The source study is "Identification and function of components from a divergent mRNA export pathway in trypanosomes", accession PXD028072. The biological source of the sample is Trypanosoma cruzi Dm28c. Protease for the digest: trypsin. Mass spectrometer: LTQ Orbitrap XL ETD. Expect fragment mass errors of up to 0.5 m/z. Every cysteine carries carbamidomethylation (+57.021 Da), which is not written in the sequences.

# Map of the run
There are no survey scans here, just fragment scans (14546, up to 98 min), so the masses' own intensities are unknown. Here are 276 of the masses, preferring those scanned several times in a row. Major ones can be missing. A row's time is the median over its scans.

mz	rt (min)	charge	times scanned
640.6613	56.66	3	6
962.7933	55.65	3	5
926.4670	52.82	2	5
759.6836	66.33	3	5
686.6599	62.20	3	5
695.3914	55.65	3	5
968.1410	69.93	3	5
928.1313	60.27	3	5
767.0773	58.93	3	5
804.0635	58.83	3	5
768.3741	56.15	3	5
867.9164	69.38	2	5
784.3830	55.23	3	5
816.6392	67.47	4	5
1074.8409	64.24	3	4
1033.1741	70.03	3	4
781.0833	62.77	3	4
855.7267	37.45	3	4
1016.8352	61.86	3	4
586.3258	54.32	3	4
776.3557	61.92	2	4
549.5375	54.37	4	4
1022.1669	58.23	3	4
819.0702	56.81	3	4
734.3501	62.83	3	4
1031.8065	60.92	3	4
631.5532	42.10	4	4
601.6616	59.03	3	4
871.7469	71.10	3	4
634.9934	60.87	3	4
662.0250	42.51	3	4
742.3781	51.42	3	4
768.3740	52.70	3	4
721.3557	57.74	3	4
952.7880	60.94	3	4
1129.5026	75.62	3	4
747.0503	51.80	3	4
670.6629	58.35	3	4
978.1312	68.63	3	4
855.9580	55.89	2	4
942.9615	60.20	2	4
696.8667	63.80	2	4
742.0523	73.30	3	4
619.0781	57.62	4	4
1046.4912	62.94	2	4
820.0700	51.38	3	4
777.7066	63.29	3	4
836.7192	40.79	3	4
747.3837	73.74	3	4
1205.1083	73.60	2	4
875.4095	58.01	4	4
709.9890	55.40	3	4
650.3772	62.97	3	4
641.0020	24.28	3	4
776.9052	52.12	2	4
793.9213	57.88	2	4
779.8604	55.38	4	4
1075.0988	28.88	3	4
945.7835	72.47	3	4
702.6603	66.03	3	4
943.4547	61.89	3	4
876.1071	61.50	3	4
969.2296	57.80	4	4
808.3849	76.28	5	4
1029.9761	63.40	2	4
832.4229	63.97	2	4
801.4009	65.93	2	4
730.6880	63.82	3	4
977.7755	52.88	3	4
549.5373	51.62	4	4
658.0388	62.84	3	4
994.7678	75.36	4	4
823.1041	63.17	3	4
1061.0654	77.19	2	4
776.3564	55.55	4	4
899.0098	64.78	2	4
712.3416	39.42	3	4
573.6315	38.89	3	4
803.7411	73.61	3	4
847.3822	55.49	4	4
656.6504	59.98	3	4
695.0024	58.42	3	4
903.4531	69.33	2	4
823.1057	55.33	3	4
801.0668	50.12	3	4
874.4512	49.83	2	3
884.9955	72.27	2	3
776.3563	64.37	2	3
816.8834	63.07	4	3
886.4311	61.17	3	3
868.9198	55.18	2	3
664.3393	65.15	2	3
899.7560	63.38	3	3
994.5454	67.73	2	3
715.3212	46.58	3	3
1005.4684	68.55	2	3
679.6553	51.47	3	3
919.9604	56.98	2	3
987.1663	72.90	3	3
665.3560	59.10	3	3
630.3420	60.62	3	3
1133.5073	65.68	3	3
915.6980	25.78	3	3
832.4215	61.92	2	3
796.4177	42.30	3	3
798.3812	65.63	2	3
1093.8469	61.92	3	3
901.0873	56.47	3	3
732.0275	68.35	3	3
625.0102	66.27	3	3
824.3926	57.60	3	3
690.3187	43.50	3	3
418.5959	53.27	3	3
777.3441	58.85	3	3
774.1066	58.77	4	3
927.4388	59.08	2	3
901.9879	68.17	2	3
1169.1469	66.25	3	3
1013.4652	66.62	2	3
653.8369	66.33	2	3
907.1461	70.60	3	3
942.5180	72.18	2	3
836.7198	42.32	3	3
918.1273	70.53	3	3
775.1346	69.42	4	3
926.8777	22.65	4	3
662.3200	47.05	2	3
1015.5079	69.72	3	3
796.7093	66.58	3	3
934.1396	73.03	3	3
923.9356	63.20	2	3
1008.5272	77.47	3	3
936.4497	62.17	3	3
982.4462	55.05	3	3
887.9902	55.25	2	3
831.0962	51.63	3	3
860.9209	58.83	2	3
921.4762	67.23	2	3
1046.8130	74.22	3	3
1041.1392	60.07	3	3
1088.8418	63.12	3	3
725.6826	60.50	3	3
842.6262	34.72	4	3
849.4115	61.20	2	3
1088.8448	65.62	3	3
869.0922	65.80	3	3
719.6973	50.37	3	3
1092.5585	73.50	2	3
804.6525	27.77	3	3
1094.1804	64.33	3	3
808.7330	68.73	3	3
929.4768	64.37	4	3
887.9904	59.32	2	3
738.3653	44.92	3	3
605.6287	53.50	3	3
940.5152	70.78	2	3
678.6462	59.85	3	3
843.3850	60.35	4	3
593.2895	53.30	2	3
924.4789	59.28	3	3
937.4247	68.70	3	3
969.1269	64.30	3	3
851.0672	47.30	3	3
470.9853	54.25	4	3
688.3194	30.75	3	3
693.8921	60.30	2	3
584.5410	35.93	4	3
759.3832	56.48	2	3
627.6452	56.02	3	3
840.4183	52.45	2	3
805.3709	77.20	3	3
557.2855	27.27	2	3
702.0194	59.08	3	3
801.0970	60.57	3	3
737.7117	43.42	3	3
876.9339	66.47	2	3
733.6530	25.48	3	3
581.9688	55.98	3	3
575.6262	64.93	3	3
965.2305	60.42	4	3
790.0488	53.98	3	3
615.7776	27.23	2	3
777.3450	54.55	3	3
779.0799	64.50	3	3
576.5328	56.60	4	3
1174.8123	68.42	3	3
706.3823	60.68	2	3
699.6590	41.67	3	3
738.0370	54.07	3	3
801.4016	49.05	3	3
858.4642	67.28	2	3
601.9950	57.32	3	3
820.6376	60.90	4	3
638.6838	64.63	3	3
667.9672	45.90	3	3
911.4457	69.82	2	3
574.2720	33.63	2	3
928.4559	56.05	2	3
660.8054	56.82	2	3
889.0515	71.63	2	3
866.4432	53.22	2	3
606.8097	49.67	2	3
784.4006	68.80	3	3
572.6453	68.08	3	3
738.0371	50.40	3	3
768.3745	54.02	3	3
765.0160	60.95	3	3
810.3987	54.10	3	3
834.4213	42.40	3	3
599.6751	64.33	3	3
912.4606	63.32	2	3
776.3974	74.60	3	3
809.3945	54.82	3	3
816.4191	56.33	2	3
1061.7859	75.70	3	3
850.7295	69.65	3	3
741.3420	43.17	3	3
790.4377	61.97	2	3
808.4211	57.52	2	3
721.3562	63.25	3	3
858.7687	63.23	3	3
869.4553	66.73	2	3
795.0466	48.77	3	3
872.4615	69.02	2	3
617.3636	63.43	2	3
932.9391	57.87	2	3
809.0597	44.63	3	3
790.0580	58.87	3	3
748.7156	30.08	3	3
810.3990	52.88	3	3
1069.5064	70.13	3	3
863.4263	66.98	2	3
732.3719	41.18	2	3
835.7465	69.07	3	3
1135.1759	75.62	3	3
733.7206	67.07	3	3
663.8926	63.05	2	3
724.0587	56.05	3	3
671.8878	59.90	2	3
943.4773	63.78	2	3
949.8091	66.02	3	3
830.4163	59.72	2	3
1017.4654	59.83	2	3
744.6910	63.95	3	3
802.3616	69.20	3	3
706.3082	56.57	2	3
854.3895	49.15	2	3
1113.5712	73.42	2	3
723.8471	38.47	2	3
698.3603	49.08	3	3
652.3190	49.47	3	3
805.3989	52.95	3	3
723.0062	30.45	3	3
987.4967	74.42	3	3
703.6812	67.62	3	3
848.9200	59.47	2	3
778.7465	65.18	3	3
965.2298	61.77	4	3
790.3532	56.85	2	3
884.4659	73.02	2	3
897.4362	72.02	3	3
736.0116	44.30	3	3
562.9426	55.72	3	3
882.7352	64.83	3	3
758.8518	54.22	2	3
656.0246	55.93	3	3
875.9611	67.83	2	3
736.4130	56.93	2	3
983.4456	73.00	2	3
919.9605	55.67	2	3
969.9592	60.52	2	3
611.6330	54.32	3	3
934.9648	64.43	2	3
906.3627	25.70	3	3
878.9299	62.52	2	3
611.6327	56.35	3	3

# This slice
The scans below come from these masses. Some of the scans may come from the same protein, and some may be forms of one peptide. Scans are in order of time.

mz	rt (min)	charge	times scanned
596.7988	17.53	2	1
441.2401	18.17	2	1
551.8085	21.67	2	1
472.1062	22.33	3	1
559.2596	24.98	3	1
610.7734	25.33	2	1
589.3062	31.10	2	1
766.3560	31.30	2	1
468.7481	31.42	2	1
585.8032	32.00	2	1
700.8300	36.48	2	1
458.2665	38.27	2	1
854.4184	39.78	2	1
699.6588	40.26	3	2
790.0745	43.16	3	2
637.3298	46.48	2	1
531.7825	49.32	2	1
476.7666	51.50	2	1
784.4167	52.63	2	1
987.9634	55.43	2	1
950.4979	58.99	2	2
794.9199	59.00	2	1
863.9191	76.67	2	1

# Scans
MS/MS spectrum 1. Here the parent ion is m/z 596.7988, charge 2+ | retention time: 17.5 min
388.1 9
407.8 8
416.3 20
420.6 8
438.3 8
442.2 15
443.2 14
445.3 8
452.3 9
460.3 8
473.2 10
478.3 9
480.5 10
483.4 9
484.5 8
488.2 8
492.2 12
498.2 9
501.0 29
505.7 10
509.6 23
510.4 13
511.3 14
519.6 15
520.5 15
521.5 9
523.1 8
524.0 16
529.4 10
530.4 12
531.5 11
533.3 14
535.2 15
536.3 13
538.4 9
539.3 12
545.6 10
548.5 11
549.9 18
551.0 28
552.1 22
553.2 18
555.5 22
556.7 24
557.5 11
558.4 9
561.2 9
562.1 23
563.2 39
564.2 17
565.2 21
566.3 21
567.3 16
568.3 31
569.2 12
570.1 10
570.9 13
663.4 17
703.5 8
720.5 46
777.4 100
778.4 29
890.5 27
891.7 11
Shortlist:
1) SSQIGGAGGTTTR (firm, 99%)
Matched peaks: b4+ = 416.3 | a5+ = 445.3 | y4-H2O+ = 460.3 | b5+ = 473.2 | y4+ = 478.3 | y7+ = 663.4 | y8+ = 720.5 | y9+ = 777.4 | y9+ M+1 = 778.4 | y10+ = 890.5 | y10+ M+1 = 891.7

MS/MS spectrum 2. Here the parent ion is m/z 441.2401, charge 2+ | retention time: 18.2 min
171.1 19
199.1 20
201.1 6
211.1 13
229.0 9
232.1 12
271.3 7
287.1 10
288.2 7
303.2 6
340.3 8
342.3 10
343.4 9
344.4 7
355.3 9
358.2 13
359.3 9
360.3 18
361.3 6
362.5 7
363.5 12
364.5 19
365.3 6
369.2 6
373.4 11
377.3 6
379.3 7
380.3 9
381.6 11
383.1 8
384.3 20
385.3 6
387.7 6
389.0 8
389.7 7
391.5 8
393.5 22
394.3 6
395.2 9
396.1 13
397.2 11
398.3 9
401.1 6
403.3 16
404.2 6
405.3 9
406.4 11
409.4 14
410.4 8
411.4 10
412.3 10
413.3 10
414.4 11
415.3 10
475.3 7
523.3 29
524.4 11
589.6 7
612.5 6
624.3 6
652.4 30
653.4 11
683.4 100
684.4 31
Shortlist:
1) VVATNYSK (good, 90%)
Matched peaks: a2+ = 171.1 | b2+ = 199.1 | y6++ = 342.3 | y3-H2O+ = 379.3 | y6+ = 683.4 | y6+ M+1 = 684.4

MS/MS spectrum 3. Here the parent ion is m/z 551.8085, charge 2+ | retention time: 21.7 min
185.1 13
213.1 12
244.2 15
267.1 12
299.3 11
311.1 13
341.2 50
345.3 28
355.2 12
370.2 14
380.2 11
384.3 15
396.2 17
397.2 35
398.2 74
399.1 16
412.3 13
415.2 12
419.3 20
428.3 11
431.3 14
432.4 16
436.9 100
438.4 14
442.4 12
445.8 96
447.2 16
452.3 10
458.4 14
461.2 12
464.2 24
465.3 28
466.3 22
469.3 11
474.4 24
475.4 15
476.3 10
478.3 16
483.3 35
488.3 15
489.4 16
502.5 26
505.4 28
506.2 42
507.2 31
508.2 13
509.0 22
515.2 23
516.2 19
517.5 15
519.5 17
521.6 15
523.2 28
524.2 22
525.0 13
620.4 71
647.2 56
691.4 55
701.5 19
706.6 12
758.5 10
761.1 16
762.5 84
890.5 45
Shortlist:
1) VLQAASSTTPK (firm, 99%)
Matched peaks: a2+ = 185.1 | b2+ = 213.1 | y2+ = 244.2 | y5++ = 267.1 | b3+ = 341.2 | y3+ = 345.3 | a4+ = 384.3 | b4+ = 412.3 | y4-H2O+ = 428.3 | y9++ = 445.8 | b5-H2O+ = 465.3 | b5+ = 483.3 | y6+ = 620.4 | y7+ = 691.4 | y8+ = 762.5 | y9+ = 890.5

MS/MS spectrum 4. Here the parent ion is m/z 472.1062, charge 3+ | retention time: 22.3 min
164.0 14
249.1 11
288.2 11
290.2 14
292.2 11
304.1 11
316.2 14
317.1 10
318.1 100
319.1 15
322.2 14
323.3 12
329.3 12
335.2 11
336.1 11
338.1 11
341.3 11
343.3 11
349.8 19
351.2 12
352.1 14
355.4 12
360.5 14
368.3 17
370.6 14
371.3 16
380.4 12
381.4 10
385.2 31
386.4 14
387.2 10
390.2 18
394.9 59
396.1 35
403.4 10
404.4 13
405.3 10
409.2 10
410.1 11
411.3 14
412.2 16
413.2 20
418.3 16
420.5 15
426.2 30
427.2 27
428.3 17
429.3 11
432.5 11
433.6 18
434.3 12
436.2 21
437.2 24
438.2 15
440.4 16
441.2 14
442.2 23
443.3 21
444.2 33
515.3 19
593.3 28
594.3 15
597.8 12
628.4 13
Shortlist: no confident match

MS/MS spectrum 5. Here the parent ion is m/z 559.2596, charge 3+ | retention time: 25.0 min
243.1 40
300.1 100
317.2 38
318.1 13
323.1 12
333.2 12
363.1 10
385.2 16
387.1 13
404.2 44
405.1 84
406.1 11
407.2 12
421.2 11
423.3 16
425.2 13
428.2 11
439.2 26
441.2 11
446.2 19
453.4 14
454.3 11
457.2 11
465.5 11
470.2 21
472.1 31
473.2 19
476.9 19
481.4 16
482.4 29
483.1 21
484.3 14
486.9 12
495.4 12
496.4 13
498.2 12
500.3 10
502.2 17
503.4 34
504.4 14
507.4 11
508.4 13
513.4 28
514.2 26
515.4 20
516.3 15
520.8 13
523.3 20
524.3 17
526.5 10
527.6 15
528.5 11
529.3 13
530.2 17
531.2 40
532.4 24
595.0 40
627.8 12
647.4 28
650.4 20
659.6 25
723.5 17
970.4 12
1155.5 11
Shortlist:
1) ETQENAHESFVASAR (firm, 99%)
Matched peaks: y3+ = 333.2 | y4+ = 404.2 | b8++ or b4-H2O+ = 470.2 | y9++ = 502.2 | y5+ = 503.4 | y5+ M+1 = 504.4 | y11++ = 595.0 | y6+ = 650.4 | y12++ = 659.6 | y13++ = 723.5

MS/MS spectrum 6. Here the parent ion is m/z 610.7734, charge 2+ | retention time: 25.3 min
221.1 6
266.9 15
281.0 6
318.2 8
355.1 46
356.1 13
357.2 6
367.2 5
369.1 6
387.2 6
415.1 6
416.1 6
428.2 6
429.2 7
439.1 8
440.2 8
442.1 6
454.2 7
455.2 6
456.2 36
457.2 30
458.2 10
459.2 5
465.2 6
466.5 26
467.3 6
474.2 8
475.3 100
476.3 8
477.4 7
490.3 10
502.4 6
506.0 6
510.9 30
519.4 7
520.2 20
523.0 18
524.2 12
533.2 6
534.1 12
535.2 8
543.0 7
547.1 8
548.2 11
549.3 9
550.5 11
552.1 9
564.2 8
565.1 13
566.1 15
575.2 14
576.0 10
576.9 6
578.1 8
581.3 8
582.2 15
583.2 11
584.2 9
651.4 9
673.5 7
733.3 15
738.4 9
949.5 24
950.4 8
Shortlist:
1) EAAPNSMGANMK (firm, 99%)
Matched peaks: b4+ = 369.1 | b5-H2O+ = 465.2 | y9++ = 475.3 | y10++ = 510.9 | y5+ = 520.2 | b6-H2O+ = 552.1 | y6+ = 651.4 | y7+ = 738.4 | y9+ = 949.5 | y9+ M+1 = 950.4

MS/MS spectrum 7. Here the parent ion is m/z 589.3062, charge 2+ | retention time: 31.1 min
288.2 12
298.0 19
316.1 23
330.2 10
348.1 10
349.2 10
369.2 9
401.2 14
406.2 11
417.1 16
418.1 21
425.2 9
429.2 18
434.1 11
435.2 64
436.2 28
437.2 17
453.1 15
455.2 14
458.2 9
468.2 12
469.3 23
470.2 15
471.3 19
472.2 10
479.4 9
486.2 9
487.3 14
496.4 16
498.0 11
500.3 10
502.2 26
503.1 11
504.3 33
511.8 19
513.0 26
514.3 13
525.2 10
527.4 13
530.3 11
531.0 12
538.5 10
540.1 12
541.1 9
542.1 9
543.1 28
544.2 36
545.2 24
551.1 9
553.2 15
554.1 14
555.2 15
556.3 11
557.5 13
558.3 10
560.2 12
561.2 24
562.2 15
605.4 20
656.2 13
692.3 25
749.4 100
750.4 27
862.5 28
Shortlist:
1) VSELGSTSEIR (firm, 99%)
Matched peaks: y2+ or a3+ = 288.2 | b3+ = 316.1 | b4+ = 429.2 | b5+ = 486.2 | y4-NH3+ or y9-H2O++ = 487.3 | y4+ = 504.3 | y5+ = 605.4 | y6+ = 692.3 | y7+ = 749.4 | y7+ M+1 = 750.4 | y8+ = 862.5

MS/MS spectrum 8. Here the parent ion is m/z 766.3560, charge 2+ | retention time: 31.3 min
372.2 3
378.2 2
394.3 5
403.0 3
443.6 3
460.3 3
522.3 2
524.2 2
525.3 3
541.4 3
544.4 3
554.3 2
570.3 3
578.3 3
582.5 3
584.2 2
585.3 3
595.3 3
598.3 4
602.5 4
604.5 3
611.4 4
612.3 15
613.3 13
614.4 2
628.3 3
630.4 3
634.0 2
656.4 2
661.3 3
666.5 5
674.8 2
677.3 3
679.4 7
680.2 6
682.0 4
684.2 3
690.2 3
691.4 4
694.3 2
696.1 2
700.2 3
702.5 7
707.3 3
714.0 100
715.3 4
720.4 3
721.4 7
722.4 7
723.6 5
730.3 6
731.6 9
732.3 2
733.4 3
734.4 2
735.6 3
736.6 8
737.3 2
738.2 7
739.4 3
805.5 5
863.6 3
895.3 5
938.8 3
Shortlist: unassigned

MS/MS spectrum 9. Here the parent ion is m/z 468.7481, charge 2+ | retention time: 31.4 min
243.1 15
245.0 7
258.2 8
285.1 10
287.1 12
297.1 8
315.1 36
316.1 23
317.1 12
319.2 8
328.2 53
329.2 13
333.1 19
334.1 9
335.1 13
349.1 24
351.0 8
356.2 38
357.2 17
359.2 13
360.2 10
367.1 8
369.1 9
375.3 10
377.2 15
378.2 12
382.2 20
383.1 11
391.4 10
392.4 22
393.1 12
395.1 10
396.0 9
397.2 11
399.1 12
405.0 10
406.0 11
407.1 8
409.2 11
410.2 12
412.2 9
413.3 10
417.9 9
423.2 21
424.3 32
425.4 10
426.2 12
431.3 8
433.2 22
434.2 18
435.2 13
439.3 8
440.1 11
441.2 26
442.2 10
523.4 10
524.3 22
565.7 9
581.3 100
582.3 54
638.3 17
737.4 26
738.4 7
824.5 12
Shortlist:
1) AGGGIGFTTR (firm, 99%)
Matched peaks: b4+ = 243.1 | y2-H2O+ = 258.2 | b5+ = 356.2 | y3-H2O+ = 359.2 | y3+ = 377.2 | b6+ = 413.3 | y9-H2O++ = 424.3 | y9++ = 433.2 | y4+ = 524.3 | y5+ = 581.3

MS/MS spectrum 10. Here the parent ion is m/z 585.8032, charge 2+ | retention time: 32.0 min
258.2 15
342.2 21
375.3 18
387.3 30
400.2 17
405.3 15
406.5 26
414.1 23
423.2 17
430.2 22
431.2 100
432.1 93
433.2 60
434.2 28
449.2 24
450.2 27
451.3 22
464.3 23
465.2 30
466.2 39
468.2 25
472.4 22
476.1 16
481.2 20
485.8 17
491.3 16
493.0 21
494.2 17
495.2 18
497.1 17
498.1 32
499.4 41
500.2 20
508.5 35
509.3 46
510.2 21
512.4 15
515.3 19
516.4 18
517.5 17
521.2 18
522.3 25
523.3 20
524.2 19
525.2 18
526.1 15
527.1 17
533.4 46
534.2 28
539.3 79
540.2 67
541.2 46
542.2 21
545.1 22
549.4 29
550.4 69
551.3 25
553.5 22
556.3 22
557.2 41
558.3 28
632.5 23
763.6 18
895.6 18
Shortlist:
1) (pyro)-QLENAVKEEK (firm, 99%)
Matched peaks: y2-H2O+ = 258.2 | y3+ = 405.3 | b4-H2O+ = 450.2 | b4+ = 468.2 | y4-H2O+ = 515.3 | b5-NH3+ = 522.3 | y4+ = 533.4 | b5+ = 539.3 | y5+ = 632.5 | b8+ = 895.6

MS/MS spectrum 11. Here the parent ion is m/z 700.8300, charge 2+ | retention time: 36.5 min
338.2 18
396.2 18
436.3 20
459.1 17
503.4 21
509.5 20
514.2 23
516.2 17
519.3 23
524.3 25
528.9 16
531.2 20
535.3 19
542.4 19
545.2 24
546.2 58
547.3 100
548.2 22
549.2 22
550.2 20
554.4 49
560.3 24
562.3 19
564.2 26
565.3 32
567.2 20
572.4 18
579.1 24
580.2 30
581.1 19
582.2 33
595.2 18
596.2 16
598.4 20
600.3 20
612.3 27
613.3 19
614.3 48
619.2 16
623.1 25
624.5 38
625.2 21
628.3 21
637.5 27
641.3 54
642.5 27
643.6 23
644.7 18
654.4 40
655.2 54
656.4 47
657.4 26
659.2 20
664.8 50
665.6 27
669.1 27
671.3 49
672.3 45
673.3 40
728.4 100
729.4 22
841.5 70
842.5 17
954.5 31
Shortlist:
1) TSEEILSSSEYR (firm, 99%)
Matched peaks: y2+ = 338.2 | y4+ = 554.4 | b5+ = 560.3 | y5+ = 641.3 | y5+ M+1 = 642.5 | y6+ = 728.4 | y6+ M+1 = 729.4 | y7+ = 841.5 | y7+ M+1 = 842.5 | y8+ = 954.5

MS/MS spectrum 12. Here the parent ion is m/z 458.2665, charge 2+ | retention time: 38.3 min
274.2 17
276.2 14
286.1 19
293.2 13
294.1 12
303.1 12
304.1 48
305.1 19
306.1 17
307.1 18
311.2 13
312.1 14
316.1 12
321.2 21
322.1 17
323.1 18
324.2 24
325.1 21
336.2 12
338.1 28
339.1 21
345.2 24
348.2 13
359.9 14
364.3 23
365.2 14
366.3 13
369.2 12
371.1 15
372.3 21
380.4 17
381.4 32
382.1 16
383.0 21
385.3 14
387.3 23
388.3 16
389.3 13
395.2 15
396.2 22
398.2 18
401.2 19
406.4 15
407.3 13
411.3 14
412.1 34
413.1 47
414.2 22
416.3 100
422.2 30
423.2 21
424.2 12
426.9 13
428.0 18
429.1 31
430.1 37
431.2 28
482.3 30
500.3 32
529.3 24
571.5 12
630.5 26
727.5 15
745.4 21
Shortlist:
1) GLDTIAAVR (firm, 99%)
Matched peaks: y2+ = 274.2 | b3+ = 286.1 | y3+ = 345.2 | b4-H2O+ = 369.2 | b4+ = 387.3 | y4+ = 416.3 | y8++ = 430.1 | b5-H2O+ = 482.3 | b5+ = 500.3 | y5+ = 529.3 | b6+ = 571.5 | y6+ = 630.5 | y7-H2O+ = 727.5 | y7+ = 745.4

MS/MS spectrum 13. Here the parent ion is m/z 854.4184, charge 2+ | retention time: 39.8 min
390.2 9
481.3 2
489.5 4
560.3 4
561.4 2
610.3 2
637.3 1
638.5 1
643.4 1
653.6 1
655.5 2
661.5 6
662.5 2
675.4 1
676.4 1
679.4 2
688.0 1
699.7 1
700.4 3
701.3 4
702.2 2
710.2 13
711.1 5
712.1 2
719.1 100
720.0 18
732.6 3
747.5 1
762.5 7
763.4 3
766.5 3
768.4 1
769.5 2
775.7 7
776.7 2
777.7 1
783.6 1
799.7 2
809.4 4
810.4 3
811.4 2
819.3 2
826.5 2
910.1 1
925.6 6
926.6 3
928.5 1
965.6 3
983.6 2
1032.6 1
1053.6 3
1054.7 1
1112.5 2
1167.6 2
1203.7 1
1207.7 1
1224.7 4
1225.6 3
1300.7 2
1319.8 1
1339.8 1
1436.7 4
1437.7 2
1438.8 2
Shortlist:
1) TGLPDGNQYTTAVGGTR (firm, 99%)
Matched peaks: y4+ = 390.2 | y5+ = 489.5 | y6+ = 560.3 | y6+ M+1 = 561.4 | b7+ = 655.5 | y7+ = 661.5 | y7+ M+1 = 662.5 | y14-H2O++ = 710.2 | y14++ = 719.1 | y8+ = 762.5 | y8+ M+1 = 763.4 | y9+ = 925.6 | y9+ M+1 = 926.6 | y10+ = 1053.6 | y10+ M+1 = 1054.7 | y12+ = 1224.7 | y12+ M+1 = 1225.6 | y14+ = 1436.7 | y14+ M+1 = 1437.7

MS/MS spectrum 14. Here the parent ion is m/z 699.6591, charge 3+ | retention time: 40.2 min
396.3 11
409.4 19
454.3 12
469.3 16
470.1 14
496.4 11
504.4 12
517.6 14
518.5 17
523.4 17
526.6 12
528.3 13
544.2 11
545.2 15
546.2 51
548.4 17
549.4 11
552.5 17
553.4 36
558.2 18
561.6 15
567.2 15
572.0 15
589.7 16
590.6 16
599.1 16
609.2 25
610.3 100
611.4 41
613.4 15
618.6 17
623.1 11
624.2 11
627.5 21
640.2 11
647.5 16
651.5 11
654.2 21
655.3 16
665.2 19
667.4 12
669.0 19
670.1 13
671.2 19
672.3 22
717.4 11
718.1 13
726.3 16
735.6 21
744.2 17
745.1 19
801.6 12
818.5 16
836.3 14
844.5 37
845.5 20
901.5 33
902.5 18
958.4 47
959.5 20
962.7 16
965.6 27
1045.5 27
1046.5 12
Shortlist: unassigned

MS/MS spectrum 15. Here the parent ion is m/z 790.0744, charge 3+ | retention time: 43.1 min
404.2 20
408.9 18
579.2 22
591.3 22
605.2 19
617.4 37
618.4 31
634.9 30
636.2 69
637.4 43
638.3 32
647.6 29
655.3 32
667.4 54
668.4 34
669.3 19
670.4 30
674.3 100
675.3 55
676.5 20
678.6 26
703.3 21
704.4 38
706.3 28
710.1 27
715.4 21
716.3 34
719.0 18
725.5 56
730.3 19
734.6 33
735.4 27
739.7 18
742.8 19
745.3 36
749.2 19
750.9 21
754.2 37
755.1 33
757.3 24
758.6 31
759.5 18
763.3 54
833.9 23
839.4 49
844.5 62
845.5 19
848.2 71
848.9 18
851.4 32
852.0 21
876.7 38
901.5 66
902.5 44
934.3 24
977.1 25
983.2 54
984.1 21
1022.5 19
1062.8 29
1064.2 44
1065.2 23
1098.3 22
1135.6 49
Shortlist:
1) KIQPSIPEDTTTGVGGLGNVDNR (good, 90%)
Matched peaks: y3+ = 404.2 | y5+ = 617.4 | b12-H2O++ = 647.6 | b6+ = 667.4 | y6+ = 674.3 | y6+ M+1 = 675.3 | b14++ = 734.6 | b15++ = 763.3 | y8+ = 844.5 | y8+ M+1 = 845.5 | b17++ = 848.2 | y17++ = 851.4 | b18++ = 876.7 | y9+ = 901.5 | y9+ M+1 = 902.5 | b20++ = 983.2 | y21++ = 1064.2

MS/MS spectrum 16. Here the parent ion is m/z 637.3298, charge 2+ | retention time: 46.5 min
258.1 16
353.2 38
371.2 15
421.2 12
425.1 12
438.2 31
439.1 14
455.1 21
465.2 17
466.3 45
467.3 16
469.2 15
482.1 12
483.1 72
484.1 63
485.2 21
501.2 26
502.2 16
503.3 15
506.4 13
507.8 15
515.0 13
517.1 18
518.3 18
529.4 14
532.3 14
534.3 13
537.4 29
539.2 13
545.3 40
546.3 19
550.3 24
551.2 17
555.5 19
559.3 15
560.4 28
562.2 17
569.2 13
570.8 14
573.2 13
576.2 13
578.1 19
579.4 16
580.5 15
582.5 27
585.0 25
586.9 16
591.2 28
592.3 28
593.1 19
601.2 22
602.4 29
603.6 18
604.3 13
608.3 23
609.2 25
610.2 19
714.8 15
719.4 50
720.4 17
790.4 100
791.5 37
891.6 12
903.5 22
Shortlist:
1) EQLIASSPWSR (firm, 99%)
Matched peaks: b2+ = 258.1 | b3-H2O+ = 353.2 | b3+ = 371.2 | b4-H2O+ = 466.3 | y4+ = 545.3 | y4+ M+1 = 546.3 | y6+ = 719.4 | y6+ M+1 = 720.4 | y7+ = 790.4 | y7+ M+1 = 791.5 | y8+ = 903.5

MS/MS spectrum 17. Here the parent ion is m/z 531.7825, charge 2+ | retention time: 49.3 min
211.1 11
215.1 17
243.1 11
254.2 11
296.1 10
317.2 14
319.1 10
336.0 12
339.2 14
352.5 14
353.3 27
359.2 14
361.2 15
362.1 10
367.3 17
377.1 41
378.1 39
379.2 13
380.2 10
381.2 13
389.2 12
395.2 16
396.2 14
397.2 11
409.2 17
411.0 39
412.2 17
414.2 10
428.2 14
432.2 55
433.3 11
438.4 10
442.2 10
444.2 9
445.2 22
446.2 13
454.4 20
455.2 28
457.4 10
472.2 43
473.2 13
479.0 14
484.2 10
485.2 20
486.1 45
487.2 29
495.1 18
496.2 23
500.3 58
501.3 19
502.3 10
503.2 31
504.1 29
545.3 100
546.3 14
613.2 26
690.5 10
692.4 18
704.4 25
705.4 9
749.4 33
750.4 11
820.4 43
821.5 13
Shortlist:
1) EIAGFLDAAR (firm, 99%)
Matched peaks: a2+ = 215.1 | b2+ = 243.1 | b3-H2O+ = 296.1 | y3+ = 317.2 | b4-H2O+ = 353.3 | y8++ = 411.0 | y4-H2O+ = 414.2 | y4+ = 432.2 | y4+ M+1 = 433.3 | b5-H2O+ = 500.3 | b5-H2O+ M+1 = 501.3 | y5+ = 545.3 | y5+ M+1 = 546.3 | y6+ = 692.4 | y7+ = 749.4 | y7+ M+1 = 750.4 | y8+ = 820.4 | y8+ M+1 = 821.5

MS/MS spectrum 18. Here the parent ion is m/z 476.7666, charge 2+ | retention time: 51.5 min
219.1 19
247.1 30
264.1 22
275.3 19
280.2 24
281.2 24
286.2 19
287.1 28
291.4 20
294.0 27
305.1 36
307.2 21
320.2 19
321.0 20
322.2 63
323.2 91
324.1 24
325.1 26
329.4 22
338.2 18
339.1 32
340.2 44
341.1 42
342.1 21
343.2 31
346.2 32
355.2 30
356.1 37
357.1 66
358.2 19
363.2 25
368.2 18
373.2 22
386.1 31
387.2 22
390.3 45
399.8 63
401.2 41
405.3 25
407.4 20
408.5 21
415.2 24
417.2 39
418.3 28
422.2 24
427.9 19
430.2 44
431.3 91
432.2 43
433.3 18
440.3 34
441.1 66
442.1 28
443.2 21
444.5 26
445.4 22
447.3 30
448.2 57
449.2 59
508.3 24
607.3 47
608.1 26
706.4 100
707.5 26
Shortlist: not identified

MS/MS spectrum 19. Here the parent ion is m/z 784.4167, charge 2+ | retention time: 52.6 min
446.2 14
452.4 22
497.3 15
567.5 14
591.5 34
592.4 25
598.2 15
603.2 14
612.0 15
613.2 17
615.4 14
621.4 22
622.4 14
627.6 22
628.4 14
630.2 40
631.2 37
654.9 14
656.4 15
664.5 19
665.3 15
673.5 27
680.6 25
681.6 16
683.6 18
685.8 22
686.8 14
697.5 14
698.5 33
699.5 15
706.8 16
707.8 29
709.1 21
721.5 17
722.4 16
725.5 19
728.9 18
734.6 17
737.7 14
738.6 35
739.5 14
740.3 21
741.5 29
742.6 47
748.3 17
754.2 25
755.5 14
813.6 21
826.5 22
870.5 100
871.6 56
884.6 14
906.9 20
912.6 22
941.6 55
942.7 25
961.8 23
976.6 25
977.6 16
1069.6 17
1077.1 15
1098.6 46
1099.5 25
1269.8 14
Shortlist: unassigned

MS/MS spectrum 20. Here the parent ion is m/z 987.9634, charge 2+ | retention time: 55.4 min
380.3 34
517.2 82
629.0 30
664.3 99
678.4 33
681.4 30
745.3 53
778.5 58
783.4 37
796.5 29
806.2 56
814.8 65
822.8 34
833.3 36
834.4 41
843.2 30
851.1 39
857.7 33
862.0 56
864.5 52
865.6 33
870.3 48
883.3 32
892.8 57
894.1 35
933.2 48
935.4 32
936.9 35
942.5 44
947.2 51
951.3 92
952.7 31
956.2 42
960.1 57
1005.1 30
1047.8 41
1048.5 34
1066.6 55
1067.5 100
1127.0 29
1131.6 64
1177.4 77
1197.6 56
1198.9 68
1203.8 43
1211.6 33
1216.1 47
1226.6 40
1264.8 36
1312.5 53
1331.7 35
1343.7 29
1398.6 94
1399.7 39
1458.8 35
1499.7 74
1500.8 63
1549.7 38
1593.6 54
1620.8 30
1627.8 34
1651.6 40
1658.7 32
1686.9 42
Shortlist:
1) YAIQTSNMDSSLFQVDR (firm, 99%)
Matched peaks: y4+ = 517.2 | y5+ or b6+ = 664.3 | b7+ = 778.5 | y7+ = 864.5 | y7+ M+1 = 865.6 | y9+ = 1066.6 | y10+ = 1197.6 | y12+ = 1398.6 | y12+ M+1 = 1399.7 | b13+ = 1458.8 | y13+ = 1499.7 | y13+ M+1 = 1500.8 | y14+ = 1627.8

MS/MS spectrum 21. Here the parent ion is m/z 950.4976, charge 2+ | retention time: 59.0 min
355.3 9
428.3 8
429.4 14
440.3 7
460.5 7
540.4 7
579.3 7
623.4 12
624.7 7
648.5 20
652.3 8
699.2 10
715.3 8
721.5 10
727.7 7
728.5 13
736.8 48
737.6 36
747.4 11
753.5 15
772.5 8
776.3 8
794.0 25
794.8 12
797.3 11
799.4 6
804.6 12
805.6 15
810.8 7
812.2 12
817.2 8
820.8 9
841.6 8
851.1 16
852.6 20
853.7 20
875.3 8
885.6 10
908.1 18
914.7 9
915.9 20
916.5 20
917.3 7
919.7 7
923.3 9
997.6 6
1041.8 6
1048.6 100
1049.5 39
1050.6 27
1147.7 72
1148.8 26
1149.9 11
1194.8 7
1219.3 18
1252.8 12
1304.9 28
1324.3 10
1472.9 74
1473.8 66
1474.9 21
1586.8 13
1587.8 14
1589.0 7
Shortlist:
1) AELNPDLVDEGVSTSILK (firm, 99%)
Matched peaks: y3-H2O+ = 355.3 | b4+ = 428.3 | y4+ = 460.5 | b6-NH3+ = 623.4 | y6+ = 648.5 | y14++ = 736.8 | y7+ = 747.4 | b7+ = 753.5 | y15++ = 794.0 | y8+ = 804.6 | y16-H2O++ = 841.6 | b8+ = 852.6 | y9-NH3+ = 916.5 | y9-NH3+ M+1 = 917.3 | y10+ = 1048.6 | y10+ M+1 = 1049.5 | y11+ = 1147.7 | y11+ M+1 = 1148.8 | b12+ = 1252.8 | y14+ = 1472.9 | y14+ M+1 = 1473.8 | y15+ = 1586.8 | y15+ M+1 = 1587.8

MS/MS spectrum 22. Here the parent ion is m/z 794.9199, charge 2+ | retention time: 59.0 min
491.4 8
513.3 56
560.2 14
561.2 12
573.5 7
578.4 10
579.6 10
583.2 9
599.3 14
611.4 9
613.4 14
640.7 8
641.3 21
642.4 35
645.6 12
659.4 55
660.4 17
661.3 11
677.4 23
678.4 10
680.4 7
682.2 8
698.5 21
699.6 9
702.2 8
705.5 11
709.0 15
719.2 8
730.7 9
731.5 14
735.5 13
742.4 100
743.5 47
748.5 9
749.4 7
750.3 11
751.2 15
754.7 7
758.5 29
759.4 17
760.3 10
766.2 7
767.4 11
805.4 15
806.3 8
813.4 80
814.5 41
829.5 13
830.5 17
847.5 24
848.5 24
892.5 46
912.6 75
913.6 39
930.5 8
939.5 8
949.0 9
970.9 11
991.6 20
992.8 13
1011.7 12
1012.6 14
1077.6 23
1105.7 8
Shortlist:
1) SVYDLVVAPVDAAGGR (good, 90%)
Matched peaks: b5+ = 578.4 | b6-H2O+ = 659.4 | b6-H2O+ M+1 = 660.4 | b6+ = 677.4 | b6+ M+1 = 678.4 | y8+ = 742.4 | y8+ M+1 = 743.5 | a7+ = 748.5 | b7-H2O+ = 758.5 | b7-H2O+ M+1 = 759.4 | y9+ = 813.4 | y9+ M+1 = 814.5 | b8-H2O+ = 829.5 | b8+ = 847.5 | y10+ = 912.6 | y10+ M+1 = 913.6 | y11+ = 1011.7

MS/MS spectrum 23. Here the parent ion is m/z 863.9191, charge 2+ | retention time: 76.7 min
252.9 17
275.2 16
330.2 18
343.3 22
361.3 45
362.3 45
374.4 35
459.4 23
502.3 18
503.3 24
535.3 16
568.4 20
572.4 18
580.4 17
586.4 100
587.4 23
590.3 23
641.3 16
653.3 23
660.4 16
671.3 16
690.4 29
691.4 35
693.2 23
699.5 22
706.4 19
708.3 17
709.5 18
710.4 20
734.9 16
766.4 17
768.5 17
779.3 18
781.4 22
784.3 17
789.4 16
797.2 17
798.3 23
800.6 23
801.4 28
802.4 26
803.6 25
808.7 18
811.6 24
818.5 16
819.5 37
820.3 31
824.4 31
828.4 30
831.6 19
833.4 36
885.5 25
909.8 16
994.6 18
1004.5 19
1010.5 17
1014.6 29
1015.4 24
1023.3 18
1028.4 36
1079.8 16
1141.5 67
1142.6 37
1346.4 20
Shortlist: none found

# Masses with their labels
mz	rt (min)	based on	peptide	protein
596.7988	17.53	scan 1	SSQIGGAGGTTTR	Uncharacterized protein (V5BBR9)
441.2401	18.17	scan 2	VVATNYSK	Translation initiation factor (V5AZD7)
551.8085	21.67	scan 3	VLQAASSTTPK	Translation initiation factor (V5AZD7)
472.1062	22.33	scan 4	unlabelled	-
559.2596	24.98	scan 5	ETQENAHESFVASAR	Uncharacterized protein (V5BBR9)
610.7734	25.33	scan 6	EAAPNSMGANMK	Putative 60S ribosomal protein L12 (A0A2V2XPH2)
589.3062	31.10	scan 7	VSELGSTSEIR	Translation initiation factor (V5AZD7)
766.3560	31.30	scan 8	unlabelled	-
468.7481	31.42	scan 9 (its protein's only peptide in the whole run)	AGGGIGFTTR	Probable imidazolonepropionase (A0A7J6XXE6) (rests on one peptide)
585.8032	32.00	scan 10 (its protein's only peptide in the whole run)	(pyro)-QLENAVKEEK	High mobility group protein (V5B1M8) (rests on one peptide)
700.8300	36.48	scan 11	TSEEILSSSEYR	Dynein intermediate chain (V5DSN6)
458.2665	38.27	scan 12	GLDTIAAVR	Probable enoyl-CoA hydratase, mitochondrial (V5DTT7)
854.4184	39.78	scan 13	TGLPDGNQYTTAVGGTR	Uncharacterized protein (V5BBR9)
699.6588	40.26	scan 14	unlabelled	-
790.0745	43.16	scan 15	KIQPSIPEDTTTGVGGLGNVDNR	Uncharacterized protein (V5BBR9)
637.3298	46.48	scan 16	EQLIASSPWSR	Translation initiation factor (V5AZD7)
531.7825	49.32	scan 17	EIAGFLDAAR	Mitochondrial processing peptidase alpha subunit (V5BQ54)
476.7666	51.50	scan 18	unlabelled	-
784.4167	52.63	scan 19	unlabelled	-
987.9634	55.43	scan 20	YAIQTSNMDSSLFQVDR	Mitochondrial processing peptidase alpha subunit (V5BQ54)
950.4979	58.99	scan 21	AELNPDLVDEGVSTSILK	Dynein intermediate chain (V5DSN6)
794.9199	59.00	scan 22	SVYDLVVAPVDAAGGR	Small GTP-binding protein Rab11 (V5BJM4)
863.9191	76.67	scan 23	unlabelled	-

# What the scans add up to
- Scans 1, 5, 13 and 15: 4 peptides of Uncharacterized protein (TCDM_00468, V5BBR9). These scans cover residues 94-110, 205-219, 241-253 and 293-315 of its 389 residues.
- Scans 2, 3, 7 and 16: 4 peptides of Translation initiation factor (TCDM_05157, V5AZD7). These scans cover residues 317-327, 459-469, 499-506 and 654-664 of its 696 residues.
- Scans 11 and 21: 2 peptides of Dynein intermediate chain (TCDM_00881, V5DSN6). These scans cover residues 120-137 and 222-233 of its 667 residues.
- Scans 17 and 20: 2 peptides of Mitochondrial processing peptidase alpha subunit (TCDM_04657, V5BQ54). These scans cover residues 86-102 and 364-373 of its 464 residues.